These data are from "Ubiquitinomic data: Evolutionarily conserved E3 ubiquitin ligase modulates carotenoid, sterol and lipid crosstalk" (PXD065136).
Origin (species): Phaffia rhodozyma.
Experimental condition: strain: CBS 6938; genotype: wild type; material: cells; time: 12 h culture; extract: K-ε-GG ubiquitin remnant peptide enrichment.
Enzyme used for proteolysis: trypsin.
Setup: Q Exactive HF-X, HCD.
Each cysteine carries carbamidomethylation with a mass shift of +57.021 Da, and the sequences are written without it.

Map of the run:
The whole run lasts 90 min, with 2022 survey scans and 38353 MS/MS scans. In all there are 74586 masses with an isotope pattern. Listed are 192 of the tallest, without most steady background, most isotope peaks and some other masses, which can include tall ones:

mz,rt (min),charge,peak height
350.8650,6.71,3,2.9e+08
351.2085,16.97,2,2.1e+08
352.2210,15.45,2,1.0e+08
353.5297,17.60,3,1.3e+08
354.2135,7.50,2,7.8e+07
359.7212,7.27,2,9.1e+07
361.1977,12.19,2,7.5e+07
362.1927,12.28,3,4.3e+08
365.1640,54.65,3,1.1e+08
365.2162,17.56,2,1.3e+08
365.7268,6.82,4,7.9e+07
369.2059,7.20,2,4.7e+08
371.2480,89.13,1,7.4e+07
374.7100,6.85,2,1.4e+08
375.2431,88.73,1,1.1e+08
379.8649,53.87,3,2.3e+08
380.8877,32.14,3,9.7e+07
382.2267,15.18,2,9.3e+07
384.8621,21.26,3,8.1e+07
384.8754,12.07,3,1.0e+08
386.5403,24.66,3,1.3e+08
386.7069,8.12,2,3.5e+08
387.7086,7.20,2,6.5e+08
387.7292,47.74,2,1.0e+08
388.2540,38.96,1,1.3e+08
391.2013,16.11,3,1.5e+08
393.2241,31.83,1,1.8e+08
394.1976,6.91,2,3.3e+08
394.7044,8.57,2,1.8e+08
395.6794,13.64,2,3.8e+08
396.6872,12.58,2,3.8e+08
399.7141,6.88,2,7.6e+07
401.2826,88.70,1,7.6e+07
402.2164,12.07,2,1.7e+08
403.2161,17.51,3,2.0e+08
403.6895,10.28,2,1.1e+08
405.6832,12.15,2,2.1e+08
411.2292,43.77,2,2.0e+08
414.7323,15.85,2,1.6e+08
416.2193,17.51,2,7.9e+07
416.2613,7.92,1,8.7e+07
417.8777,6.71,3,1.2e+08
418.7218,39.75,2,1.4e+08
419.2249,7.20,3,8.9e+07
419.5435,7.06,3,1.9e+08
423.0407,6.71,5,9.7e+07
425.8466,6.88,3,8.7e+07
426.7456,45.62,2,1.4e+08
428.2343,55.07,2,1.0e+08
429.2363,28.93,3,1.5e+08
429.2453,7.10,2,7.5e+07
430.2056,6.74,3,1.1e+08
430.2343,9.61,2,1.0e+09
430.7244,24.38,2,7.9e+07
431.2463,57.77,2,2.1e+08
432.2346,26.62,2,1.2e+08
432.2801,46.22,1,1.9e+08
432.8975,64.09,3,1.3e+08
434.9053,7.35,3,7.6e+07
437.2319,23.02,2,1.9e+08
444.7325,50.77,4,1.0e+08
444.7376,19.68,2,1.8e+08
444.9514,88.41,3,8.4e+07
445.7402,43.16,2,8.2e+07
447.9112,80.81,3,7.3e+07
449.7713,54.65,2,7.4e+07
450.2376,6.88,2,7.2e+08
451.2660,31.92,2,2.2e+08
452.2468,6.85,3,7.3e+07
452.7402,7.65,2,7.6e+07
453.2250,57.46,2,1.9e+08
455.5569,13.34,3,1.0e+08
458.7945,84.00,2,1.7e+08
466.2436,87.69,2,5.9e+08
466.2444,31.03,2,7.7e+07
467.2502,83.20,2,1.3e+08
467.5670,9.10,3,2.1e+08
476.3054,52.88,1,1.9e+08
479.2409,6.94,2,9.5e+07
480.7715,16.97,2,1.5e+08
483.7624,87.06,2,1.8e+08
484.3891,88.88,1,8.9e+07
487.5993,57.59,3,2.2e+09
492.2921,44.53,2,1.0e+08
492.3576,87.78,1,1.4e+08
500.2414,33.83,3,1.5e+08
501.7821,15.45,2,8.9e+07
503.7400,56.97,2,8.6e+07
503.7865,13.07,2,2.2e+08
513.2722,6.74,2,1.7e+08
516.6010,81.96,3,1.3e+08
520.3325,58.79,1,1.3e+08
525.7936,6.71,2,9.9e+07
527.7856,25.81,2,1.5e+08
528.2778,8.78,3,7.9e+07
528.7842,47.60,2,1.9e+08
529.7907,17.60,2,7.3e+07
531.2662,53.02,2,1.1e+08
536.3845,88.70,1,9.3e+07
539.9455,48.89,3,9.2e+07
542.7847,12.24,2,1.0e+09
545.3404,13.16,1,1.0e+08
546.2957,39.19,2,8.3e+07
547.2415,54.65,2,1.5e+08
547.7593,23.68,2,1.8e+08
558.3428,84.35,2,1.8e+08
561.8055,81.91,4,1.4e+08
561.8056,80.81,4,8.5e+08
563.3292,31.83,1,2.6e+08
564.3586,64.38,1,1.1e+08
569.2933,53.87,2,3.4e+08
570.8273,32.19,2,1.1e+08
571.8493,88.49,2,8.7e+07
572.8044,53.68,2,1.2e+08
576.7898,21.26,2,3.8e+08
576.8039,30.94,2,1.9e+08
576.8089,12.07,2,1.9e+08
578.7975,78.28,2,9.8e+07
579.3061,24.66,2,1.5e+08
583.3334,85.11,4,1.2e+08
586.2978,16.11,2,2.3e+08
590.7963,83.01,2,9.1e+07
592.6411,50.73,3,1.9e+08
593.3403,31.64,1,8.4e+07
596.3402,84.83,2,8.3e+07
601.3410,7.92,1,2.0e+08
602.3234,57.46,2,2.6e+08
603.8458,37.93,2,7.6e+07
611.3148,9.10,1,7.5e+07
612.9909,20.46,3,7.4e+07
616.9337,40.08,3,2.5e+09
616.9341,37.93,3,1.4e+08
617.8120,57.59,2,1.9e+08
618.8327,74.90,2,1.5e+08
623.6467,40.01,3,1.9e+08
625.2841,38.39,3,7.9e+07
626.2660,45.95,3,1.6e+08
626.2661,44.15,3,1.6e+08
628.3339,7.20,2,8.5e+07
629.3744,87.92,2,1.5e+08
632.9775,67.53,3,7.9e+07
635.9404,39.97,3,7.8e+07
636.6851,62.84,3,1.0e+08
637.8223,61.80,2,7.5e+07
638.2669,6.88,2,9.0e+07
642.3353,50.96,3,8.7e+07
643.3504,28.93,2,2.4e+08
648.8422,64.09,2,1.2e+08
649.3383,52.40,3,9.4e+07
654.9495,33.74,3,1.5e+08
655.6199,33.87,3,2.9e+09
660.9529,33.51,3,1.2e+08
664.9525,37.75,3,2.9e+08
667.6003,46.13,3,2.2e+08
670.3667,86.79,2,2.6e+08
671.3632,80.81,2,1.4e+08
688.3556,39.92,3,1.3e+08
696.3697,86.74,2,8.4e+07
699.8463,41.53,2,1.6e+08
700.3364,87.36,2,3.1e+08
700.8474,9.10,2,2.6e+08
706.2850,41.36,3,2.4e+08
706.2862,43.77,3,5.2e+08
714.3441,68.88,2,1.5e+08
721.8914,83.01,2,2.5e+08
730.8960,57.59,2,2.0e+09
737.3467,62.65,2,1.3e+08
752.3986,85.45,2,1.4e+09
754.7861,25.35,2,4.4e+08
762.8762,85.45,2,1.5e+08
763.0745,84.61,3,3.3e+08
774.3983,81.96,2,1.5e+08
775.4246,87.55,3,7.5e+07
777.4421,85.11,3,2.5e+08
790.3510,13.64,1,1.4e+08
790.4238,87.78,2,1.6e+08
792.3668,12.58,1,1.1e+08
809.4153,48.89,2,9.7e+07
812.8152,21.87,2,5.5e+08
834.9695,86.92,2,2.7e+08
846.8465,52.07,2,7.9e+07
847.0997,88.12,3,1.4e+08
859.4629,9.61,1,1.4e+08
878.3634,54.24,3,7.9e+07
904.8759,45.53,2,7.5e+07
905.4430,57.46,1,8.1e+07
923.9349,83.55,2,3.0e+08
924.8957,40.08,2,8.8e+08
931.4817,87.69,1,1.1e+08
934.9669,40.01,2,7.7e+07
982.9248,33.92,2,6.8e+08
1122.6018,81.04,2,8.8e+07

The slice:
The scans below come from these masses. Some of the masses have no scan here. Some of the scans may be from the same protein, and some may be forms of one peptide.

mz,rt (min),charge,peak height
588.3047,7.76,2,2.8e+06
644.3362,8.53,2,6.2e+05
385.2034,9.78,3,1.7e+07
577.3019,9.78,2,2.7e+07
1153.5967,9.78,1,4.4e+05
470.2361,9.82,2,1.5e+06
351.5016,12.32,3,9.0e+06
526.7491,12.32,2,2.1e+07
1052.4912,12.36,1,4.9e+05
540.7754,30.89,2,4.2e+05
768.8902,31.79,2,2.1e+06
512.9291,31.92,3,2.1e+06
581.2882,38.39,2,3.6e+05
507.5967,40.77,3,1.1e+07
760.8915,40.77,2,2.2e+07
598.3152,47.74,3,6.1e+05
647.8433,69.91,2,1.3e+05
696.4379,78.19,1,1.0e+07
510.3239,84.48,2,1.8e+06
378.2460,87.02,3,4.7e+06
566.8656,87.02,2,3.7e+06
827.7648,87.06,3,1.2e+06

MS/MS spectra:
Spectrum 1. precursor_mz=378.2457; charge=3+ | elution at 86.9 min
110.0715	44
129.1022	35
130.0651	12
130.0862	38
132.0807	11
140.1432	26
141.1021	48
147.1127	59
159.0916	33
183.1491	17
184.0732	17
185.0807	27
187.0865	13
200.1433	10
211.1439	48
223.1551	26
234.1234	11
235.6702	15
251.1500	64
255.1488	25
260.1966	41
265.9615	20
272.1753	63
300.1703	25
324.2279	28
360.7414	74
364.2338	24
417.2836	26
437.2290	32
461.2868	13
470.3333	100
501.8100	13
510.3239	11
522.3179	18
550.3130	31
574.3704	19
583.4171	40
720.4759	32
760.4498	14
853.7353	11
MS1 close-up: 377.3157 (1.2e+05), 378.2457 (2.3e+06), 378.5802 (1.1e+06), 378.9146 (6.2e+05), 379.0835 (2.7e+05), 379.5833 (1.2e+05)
Likeliest peptide: LWLHLPLIK (prob. 99%)
Assignments: {"y1": 147.1127, "y2": 260.1966, "y4": 470.3333, "y4++": 235.6702, "y5": 583.4171, "y6": 720.4759, "y6++": 360.7414, "y7++": 417.2836, "y8++": 510.3239, "b2": 300.1703, "b4": 550.3130, "b6": 760.4498, "y1-H2O": 129.1022, "y1-NH3": 130.0862, "y8-NH3++": 501.8100, "a2": 272.1753, "a4": 522.3179, "internal LP-CO": 183.1491, "internal LP": 211.1439, "internal LH-CO": 223.1551, "internal LH": 251.1500, "internal LPL": 324.2279, "internal LHL": 364.2338, "internal WLH": 437.2290, "internal LHLP": 461.2868, "imm. H": 110.0715, "imm. W": 159.0916}

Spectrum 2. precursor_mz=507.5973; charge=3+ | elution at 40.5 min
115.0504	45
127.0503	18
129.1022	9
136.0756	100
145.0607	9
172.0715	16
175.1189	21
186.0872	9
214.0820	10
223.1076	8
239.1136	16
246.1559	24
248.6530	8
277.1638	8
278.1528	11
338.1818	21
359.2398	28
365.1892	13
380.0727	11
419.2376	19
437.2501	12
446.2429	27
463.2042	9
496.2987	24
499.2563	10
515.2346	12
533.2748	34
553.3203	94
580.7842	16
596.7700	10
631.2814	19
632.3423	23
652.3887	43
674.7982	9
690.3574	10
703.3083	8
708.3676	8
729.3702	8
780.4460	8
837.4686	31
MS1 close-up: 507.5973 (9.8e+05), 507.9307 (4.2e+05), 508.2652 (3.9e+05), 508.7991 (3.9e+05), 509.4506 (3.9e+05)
Likeliest peptide: THVVTTSYVSPAMK (prob. 99%)
Assignments: {"y2": 278.1528, "y4": 446.2429, "y5": 533.2748, "y6": 632.3423, "b2": 239.1136, "b3": 338.1818, "b4": 437.2501, "y1-H2O": 129.1022, "b4-H2O": 419.2376, "b7-H2O": 708.3676, "imm. Y": 136.0756}

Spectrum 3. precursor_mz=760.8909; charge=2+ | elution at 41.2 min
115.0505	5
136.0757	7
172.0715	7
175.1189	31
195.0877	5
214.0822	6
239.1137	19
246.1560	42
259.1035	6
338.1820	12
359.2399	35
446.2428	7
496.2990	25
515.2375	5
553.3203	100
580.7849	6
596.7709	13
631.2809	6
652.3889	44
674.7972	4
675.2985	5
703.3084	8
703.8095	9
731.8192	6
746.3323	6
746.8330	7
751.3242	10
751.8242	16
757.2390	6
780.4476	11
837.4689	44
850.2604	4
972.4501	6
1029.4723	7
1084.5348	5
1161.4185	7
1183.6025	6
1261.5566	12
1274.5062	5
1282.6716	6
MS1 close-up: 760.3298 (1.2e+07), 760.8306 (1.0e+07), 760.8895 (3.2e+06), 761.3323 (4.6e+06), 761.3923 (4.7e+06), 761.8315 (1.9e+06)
Same neutral mass as scan 2, in a different charge state. Shared peaks include scan 2's b2, b3 and y4.
Likeliest peptide: THVVTTSYVSPAMK (prob. 90%)
Assignments: {"y4": 446.2428, "y10": 1084.5348, "y11": 1183.6025, "y12": 1282.6716, "b2": 239.1137, "b3": 338.1820, "imm. Y": 136.0757}

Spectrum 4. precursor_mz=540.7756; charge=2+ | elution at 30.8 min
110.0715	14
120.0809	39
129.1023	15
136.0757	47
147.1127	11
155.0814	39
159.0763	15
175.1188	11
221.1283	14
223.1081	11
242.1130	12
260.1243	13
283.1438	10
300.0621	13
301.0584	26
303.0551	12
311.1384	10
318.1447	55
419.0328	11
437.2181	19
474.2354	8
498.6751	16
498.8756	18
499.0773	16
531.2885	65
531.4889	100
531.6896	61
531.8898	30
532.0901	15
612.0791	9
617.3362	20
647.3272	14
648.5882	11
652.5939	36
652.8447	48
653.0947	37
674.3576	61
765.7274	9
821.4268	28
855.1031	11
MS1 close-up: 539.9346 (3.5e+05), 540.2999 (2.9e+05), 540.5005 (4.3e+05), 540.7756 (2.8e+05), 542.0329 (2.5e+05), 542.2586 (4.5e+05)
Likeliest peptide: TGTFGGVNTAR (prob. 99%)
Assignments: {"y1": 175.1188, "y6": 617.3362, "y7": 674.3576, "y8": 821.4268, "b2": 159.0763, "b3": 260.1243, "b3-H2O": 242.1130, "imm. F": 120.0809}

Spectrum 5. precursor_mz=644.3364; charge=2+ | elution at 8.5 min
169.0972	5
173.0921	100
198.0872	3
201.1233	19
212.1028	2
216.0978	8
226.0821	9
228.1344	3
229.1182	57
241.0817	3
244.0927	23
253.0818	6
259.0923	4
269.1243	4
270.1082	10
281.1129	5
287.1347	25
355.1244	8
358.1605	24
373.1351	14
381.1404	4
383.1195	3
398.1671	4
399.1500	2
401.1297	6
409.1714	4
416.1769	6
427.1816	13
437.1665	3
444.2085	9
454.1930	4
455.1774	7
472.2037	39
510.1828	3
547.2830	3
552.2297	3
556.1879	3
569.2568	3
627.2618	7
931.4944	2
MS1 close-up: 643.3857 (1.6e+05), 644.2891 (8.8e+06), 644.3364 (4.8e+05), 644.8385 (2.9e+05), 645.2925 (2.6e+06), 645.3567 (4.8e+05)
Likeliest peptide: LNEAAKAGQSGK(gg) (prob. 35%) or LNEAAK(gg)AGQSGK (prob. 25%)
The site of the modification is ambiguous.
Assignments for the leading candidate: {"y9": 931.4944, "b2": 228.1344}

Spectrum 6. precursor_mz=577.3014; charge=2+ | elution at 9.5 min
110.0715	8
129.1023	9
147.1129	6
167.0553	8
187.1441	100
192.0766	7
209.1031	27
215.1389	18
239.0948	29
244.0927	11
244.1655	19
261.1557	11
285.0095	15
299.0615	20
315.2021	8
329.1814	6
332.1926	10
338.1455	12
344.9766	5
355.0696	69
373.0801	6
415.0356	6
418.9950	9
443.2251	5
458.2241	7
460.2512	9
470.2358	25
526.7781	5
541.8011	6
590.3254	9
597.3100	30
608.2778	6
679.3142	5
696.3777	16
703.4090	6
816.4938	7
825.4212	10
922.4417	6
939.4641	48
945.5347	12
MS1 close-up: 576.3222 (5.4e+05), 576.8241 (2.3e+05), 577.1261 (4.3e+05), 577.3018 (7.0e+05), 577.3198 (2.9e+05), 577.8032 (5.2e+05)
Likeliest peptide: TINEVHQAGGK (prob. 99%)
Assignments: {"y1": 147.1129, "y3": 261.1557, "y4": 332.1926, "y5": 460.2512, "y6": 597.3100, "y7": 696.3777, "y8": 825.4212, "y9": 939.4641, "y9++": 470.2358, "y10++": 526.7781, "b2": 215.1389, "b3": 329.1814, "b4": 458.2241, "y1-H2O": 129.1023, "y5-NH3": 443.2251, "y9-NH3": 922.4417, "a2": 187.1441, "internal NE": 244.0927, "imm. H": 110.0715}

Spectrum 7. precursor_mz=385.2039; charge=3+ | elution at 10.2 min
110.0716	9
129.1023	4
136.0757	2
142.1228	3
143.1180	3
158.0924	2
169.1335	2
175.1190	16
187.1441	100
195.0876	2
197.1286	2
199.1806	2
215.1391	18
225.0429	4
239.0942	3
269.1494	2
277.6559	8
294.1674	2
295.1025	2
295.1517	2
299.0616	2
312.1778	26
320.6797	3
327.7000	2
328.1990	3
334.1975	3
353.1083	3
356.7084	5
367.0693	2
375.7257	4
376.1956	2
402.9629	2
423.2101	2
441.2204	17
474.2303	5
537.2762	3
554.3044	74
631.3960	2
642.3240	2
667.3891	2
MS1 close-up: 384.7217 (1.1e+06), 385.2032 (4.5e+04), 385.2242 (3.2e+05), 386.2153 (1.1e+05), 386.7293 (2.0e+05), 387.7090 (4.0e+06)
Likeliest peptide: TINEVHQAGGK (prob. 60%)
Assignments: {"b2": 215.1391, "y1-H2O": 129.1023, "b2-H2O": 197.1286, "a2": 187.1441, "imm. H": 110.0716}

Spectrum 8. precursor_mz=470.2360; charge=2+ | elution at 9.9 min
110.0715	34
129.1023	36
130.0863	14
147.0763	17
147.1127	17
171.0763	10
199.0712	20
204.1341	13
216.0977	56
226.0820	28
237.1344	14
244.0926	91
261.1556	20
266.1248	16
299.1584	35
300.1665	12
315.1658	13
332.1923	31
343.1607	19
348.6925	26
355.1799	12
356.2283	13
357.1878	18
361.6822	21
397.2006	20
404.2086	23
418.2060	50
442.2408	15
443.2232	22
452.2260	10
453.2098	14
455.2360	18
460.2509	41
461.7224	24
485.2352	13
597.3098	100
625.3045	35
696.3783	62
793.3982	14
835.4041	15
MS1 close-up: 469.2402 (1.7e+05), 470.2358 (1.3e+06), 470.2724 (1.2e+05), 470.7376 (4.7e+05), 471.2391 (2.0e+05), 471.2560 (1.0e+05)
Relative to scan 6, this peptide measures about 214.13 Da lighter. Shared peaks include that scan's y1, y3, y4, y5, y6 and y7. Moved by the same mass: scan 6's b4 to 244.0926 (b2 here).
Likeliest peptide: NEVHQAGGK (prob. 99%)
Assignments: {"y1": 147.1127, "y2": 204.1341, "y3": 261.1556, "y4": 332.1923, "y5": 460.2509, "y6": 597.3098, "y6++": 299.1584, "y7": 696.3783, "y7++": 348.6925, "b2": 244.0926, "b3": 343.1607, "y1-H2O": 129.1023, "y1-NH3": 130.0863, "y5-NH3": 443.2232, "y8-H2O++": 404.2086, "b2-H2O": 226.0820, "a2": 216.0977, "a3": 315.1658, "p-NH3++": 461.7224, "internal VH": 237.1344, "internal HQ": 266.1248, "imm. H": 110.0715}

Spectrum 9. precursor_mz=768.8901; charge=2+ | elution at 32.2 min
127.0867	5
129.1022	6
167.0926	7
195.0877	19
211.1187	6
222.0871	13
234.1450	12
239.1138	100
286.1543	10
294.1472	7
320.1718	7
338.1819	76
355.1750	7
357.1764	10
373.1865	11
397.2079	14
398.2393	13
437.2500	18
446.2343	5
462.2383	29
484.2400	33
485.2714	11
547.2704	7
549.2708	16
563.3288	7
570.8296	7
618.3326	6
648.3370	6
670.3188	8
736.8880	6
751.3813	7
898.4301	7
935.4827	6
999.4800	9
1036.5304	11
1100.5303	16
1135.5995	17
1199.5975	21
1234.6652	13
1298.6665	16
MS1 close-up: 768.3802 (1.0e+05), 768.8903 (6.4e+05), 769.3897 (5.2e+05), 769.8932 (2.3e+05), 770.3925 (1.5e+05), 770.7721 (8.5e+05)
Compared with scan 2, the neutral mass is about 16.00 Da heavier. Shared peaks include scan 2's b2, b3 and b4. Moved by the same mass: scan 2's y2 to 294.1472, y4 to 462.2383, y5 to 549.2708, y6 to 648.3370.
Likeliest peptide: THVVTTSYVSPAM(ox)K (prob. 99%)
Assignments: {"y2": 294.1472, "y4": 462.2383, "y5": 549.2708, "y6": 648.3370, "y8": 898.4301, "y9": 999.4800, "y10": 1100.5303, "y11": 1199.5975, "y12": 1298.6665, "b2": 239.1138, "b3": 338.1819, "b4": 437.2500, "y1-H2O": 129.1022, "y4-CH4SO": 398.2393, "y5-CH4SO": 485.2714, "y9-CH4SO": 935.4827, "y10-CH4SO": 1036.5304, "y11-CH4SO": 1135.5995, "y12-CH4SO": 1234.6652, "b3-H2O": 320.1718, "a2": 211.1187, "p-CH4SO++": 736.8880}

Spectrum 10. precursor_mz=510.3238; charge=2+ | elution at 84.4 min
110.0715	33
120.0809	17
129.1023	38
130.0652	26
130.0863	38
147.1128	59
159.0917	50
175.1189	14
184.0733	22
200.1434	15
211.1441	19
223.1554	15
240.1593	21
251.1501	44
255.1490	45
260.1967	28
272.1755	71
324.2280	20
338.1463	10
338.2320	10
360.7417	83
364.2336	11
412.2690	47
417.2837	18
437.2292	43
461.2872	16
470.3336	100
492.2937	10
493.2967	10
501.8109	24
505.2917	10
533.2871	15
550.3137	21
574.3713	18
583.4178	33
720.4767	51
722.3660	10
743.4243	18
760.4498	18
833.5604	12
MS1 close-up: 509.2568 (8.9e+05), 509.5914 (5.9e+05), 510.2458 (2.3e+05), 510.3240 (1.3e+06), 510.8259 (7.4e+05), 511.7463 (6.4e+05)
Relative to scan 1, this peptide measures about 113.08 Da lighter. The peaks in common include that scan's y1, y2, y4, y5, y6, y6++ and y7++. Shifted by that mass: scan 1's b4 to 437.2292 (b3 here).
Likeliest peptide: WLHLPLIK (prob. 99%)
Assignments: {"y1": 147.1128, "y2": 260.1967, "y4": 470.3336, "y5": 583.4178, "y6": 720.4767, "y6++": 360.7417, "y7": 833.5604, "y7++": 417.2837, "b3": 437.2292, "b4": 550.3137, "b6": 760.4498, "y1-H2O": 129.1023, "y1-NH3": 130.0863, "a2": 272.1755, "p-NH3++": 501.8109, "internal LP": 211.1441, "internal LH-CO": 223.1554, "internal LH": 251.1501, "internal LPL": 324.2280, "internal LHL": 364.2336, "internal LHLP": 461.2872, "imm. H": 110.0715, "imm. W": 159.0917}

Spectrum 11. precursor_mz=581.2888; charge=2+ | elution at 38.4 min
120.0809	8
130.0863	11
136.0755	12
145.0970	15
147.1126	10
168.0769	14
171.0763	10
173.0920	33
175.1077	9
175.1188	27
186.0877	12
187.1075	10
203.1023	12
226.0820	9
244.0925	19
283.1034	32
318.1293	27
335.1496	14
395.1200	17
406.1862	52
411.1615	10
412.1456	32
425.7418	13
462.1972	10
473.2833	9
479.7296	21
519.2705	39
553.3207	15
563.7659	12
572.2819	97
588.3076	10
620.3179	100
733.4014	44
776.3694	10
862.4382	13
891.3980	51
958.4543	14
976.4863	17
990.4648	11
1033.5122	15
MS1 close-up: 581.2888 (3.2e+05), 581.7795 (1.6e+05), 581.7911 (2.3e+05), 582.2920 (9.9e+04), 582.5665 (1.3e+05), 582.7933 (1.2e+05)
Likeliest peptide: QGNELTIACR (prob. 99%)
Assignments: {"y1": 175.1188, "y2": 335.1496, "y3": 406.1862, "y4": 519.2705, "y5": 620.3179, "y6": 733.4014, "y7": 862.4382, "y8": 976.4863, "y9": 1033.5122, "b2": 186.0877, "b2-H2O": 168.0769, "b3-NH3": 283.1034, "b4-H2O": 411.1615, "b4-NH3": 412.1456, "p-H2O++": 572.2819, "internal NE-H2O": 226.0820, "internal NE": 244.0925}

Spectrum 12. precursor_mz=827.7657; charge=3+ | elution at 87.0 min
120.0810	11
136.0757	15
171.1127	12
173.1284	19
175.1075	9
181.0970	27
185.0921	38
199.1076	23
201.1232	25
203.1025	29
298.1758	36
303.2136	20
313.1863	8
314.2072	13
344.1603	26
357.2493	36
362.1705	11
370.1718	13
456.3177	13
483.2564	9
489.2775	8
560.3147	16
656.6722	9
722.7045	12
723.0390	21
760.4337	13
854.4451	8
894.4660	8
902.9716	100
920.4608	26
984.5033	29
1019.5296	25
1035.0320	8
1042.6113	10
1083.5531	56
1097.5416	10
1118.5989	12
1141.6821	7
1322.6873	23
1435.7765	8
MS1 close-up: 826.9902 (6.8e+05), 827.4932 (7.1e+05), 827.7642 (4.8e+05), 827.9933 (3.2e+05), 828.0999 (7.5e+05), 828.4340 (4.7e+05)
Likeliest peptide: TTIPTYPSGQIGFVVCSLAADRK (prob. 99%)
Assignments: {"y2": 303.2136, "y4": 489.2775, "y5": 560.3147, "y7": 760.4337, "y8": 920.4608, "y9": 1019.5296, "y10": 1118.5989, "y12": 1322.6873, "y13": 1435.7765, "y16++": 854.4451, "y17++": 902.9716, "y18++": 984.5033, "y19++": 1035.0320, "y20++": 1083.5531, "y20+++": 722.7045, "b2": 203.1025, "y17-NH3++": 894.4660, "b2-H2O": 185.0921, "b3-H2O": 298.1758, "a2": 175.1075, "internal IG": 171.1127, "internal SL-CO": 173.1284, "internal PT-H2O": 181.0970, "internal PT": 199.1076, "internal SL": 201.1232, "internal PTY-H2O": 344.1603, "internal PTY": 362.1705, "internal PSGQ": 370.1718, "internal PSGQI": 483.2564, "imm. F": 120.0810, "imm. Y": 136.0757, "y20+++ iso1": 723.0390}

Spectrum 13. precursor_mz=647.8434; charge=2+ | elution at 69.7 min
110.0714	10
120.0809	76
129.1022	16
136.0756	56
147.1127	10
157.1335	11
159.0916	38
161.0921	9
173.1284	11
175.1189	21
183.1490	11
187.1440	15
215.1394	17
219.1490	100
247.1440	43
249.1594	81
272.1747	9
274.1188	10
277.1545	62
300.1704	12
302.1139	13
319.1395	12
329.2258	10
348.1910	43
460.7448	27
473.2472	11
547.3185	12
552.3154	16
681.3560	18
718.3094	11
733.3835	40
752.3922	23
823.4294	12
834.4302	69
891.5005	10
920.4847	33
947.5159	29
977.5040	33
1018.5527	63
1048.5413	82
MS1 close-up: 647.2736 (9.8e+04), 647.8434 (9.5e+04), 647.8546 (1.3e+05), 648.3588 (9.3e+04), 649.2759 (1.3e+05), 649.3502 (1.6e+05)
Likeliest peptide: FVAGPAAEYITR (prob. 99%)
Assignments: {"y1": 175.1189, "y4": 552.3154, "y5": 681.3560, "y6": 752.3922, "y7": 823.4294, "y8": 920.4847, "y8++": 460.7448, "y9": 977.5040, "y10": 1048.5413, "b2": 247.1440, "b3-H2O": 300.1704, "a2": 219.1490, "internal IT-CO": 187.1440, "internal IT": 215.1394, "internal YI-CO": 249.1594, "internal YI": 277.1545, "imm. F": 120.0809, "imm. Y": 136.0756}

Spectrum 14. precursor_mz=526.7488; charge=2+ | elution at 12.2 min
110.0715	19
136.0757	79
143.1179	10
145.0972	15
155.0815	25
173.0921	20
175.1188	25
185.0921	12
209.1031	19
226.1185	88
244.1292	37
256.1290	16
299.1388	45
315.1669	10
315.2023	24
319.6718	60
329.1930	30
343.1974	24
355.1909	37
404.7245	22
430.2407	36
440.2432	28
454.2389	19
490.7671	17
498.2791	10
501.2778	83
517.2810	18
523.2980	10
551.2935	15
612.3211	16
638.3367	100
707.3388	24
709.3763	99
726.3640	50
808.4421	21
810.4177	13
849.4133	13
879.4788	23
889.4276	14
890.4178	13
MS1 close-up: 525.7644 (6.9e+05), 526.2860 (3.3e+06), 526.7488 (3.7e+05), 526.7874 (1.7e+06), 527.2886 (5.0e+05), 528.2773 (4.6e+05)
Likeliest peptide: YYNNSVHR (prob. 95%)
Assignments: {"y1": 175.1188, "y4": 498.2791, "y5": 612.3211, "y6": 726.3640, "y7": 889.4276, "a2": 299.1388, "imm. H": 110.0715, "imm. Y": 136.0757}

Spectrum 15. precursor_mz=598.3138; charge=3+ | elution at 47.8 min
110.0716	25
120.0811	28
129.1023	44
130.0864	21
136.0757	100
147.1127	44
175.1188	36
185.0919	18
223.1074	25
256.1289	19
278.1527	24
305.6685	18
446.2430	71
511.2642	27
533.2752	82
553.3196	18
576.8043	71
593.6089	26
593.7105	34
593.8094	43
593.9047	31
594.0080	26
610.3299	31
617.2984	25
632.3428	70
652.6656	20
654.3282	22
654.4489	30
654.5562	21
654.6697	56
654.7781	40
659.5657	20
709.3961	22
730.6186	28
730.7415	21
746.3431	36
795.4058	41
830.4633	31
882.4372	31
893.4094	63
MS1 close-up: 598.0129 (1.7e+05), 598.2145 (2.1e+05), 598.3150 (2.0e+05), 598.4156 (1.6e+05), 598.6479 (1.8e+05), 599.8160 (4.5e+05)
Relative to scan 2, the neutral mass is about 272.15 Da heavier. The peaks in common include scan 2's y2, y4, y5 and y6. Moved by the same mass: scan 2's b2 to 511.2642 (b4 here), b3 to 610.3299 (b5 here), b4 to 709.3961 (b6 here).
Likeliest peptide: (carb)-TKTHVVTTSYVSPAMK (prob. 65%)
Assignments: {"y1": 147.1127, "y2": 278.1527, "y4": 446.2430, "y5": 533.2752, "y6": 632.3428, "y7": 795.4058, "y8": 882.4372, "b4": 511.2642, "b5": 610.3299, "b5++": 305.6685, "b6": 709.3961, "y1-H2O": 129.1023, "y1-NH3": 130.0864, "b2-NH3": 256.1289, "internal SP": 185.0919, "imm. H": 110.0716, "imm. Y": 136.0757}

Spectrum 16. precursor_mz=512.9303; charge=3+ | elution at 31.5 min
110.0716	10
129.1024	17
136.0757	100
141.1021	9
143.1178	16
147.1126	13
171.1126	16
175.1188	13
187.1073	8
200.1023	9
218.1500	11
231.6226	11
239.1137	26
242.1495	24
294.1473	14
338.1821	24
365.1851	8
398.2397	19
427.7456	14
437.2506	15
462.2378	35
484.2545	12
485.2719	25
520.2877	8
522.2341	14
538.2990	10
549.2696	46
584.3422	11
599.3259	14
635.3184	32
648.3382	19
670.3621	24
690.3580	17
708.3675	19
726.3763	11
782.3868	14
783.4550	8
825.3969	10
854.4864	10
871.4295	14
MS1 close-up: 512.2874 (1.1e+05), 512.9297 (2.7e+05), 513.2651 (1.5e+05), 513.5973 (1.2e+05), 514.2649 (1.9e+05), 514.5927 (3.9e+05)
Same neutral mass as scan 9, at another charge. The peaks in common include scan 9's b2, b3, b4, y2, y4, y5 and y6.
Likeliest peptide: THVVTTSYVSPAM(ox)K (prob. 99%)
Assignments: {"y1": 147.1126, "y2": 294.1473, "y3": 365.1851, "y4": 462.2378, "y4++": 231.6226, "y5": 549.2696, "y6": 648.3382, "b2": 239.1137, "b3": 338.1821, "b4": 437.2506, "b5": 538.2990, "b7": 726.3763, "y1-H2O": 129.1024, "y4-CH4SO": 398.2397, "y5-CH4SO": 485.2719, "y6-CH4SO": 584.3422, "b5-H2O": 520.2877, "b7-H2O": 708.3675, "b8-H2O": 871.4295, "internal VS": 187.1073, "imm. H": 110.0716, "imm. Y": 136.0757}

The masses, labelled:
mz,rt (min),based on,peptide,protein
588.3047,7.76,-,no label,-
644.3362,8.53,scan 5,LNEAAKAGQSGK(gg) (only a guess),"Saccharopine dehydrogenase (A0A0F7SZ29), if the peptide is right"
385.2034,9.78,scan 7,TINEVHQAGGK (uncertain),"Saccharopine dehydrogenase (A0A0F7SZ29), if the peptide is right"
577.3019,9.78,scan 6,TINEVHQAGGK,Saccharopine dehydrogenase (A0A0F7SZ29)
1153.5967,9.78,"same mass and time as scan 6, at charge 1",TINEVHQAGGK,Saccharopine dehydrogenase (A0A0F7SZ29)
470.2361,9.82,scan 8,NEVHQAGGK,Saccharopine dehydrogenase (A0A0F7SZ29)
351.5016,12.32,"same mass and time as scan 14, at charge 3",YYNNSVHR,Saccharopine dehydrogenase (A0A0F7SZ29)
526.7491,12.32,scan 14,YYNNSVHR,Saccharopine dehydrogenase (A0A0F7SZ29)
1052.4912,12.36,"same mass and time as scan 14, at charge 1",YYNNSVHR,Saccharopine dehydrogenase (A0A0F7SZ29)
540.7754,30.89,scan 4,TGTFGGVNTAR,Saccharopine dehydrogenase (A0A0F7SZ29)
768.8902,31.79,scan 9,THVVTTSYVSPAM(ox)K,Saccharopine dehydrogenase (A0A0F7SZ29)
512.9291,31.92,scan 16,THVVTTSYVSPAM(ox)K,Saccharopine dehydrogenase (A0A0F7SZ29)
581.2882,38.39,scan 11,QGNELTIACR,Saccharopine dehydrogenase (A0A0F7SZ29)
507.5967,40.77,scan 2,THVVTTSYVSPAMK,Saccharopine dehydrogenase (A0A0F7SZ29)
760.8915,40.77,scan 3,THVVTTSYVSPAMK,Saccharopine dehydrogenase (A0A0F7SZ29)
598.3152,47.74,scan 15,(carb)-TKTHVVTTSYVSPAMK (uncertain),"Saccharopine dehydrogenase (A0A0F7SZ29), if the peptide is right"
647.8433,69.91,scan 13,FVAGPAAEYITR,Saccharopine dehydrogenase (A0A0F7SZ29)
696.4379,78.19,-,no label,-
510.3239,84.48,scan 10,WLHLPLIK,Saccharopine dehydrogenase (A0A0F7SZ29)
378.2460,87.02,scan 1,LWLHLPLIK,Saccharopine dehydrogenase (A0A0F7SZ29)
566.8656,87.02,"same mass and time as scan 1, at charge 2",LWLHLPLIK,Saccharopine dehydrogenase (A0A0F7SZ29)
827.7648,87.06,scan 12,TTIPTYPSGQIGFVVCSLAADRK,Saccharopine dehydrogenase (A0A0F7SZ29)

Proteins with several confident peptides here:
- Scans 1, 2, 3, 4, 6, 8, 9, 10, 11, 12, 13, 14 and 16: 10 peptides of Saccharopine dehydrogenase (A0A0F7SZ29, Phaffia rhodozyma). These scans cover residues 203-211, 229-251, 264-271, 292-302, 323-344, 403-416 and 447-457 of its 758 residues. Scans 5, 7 and 15 may belong here too.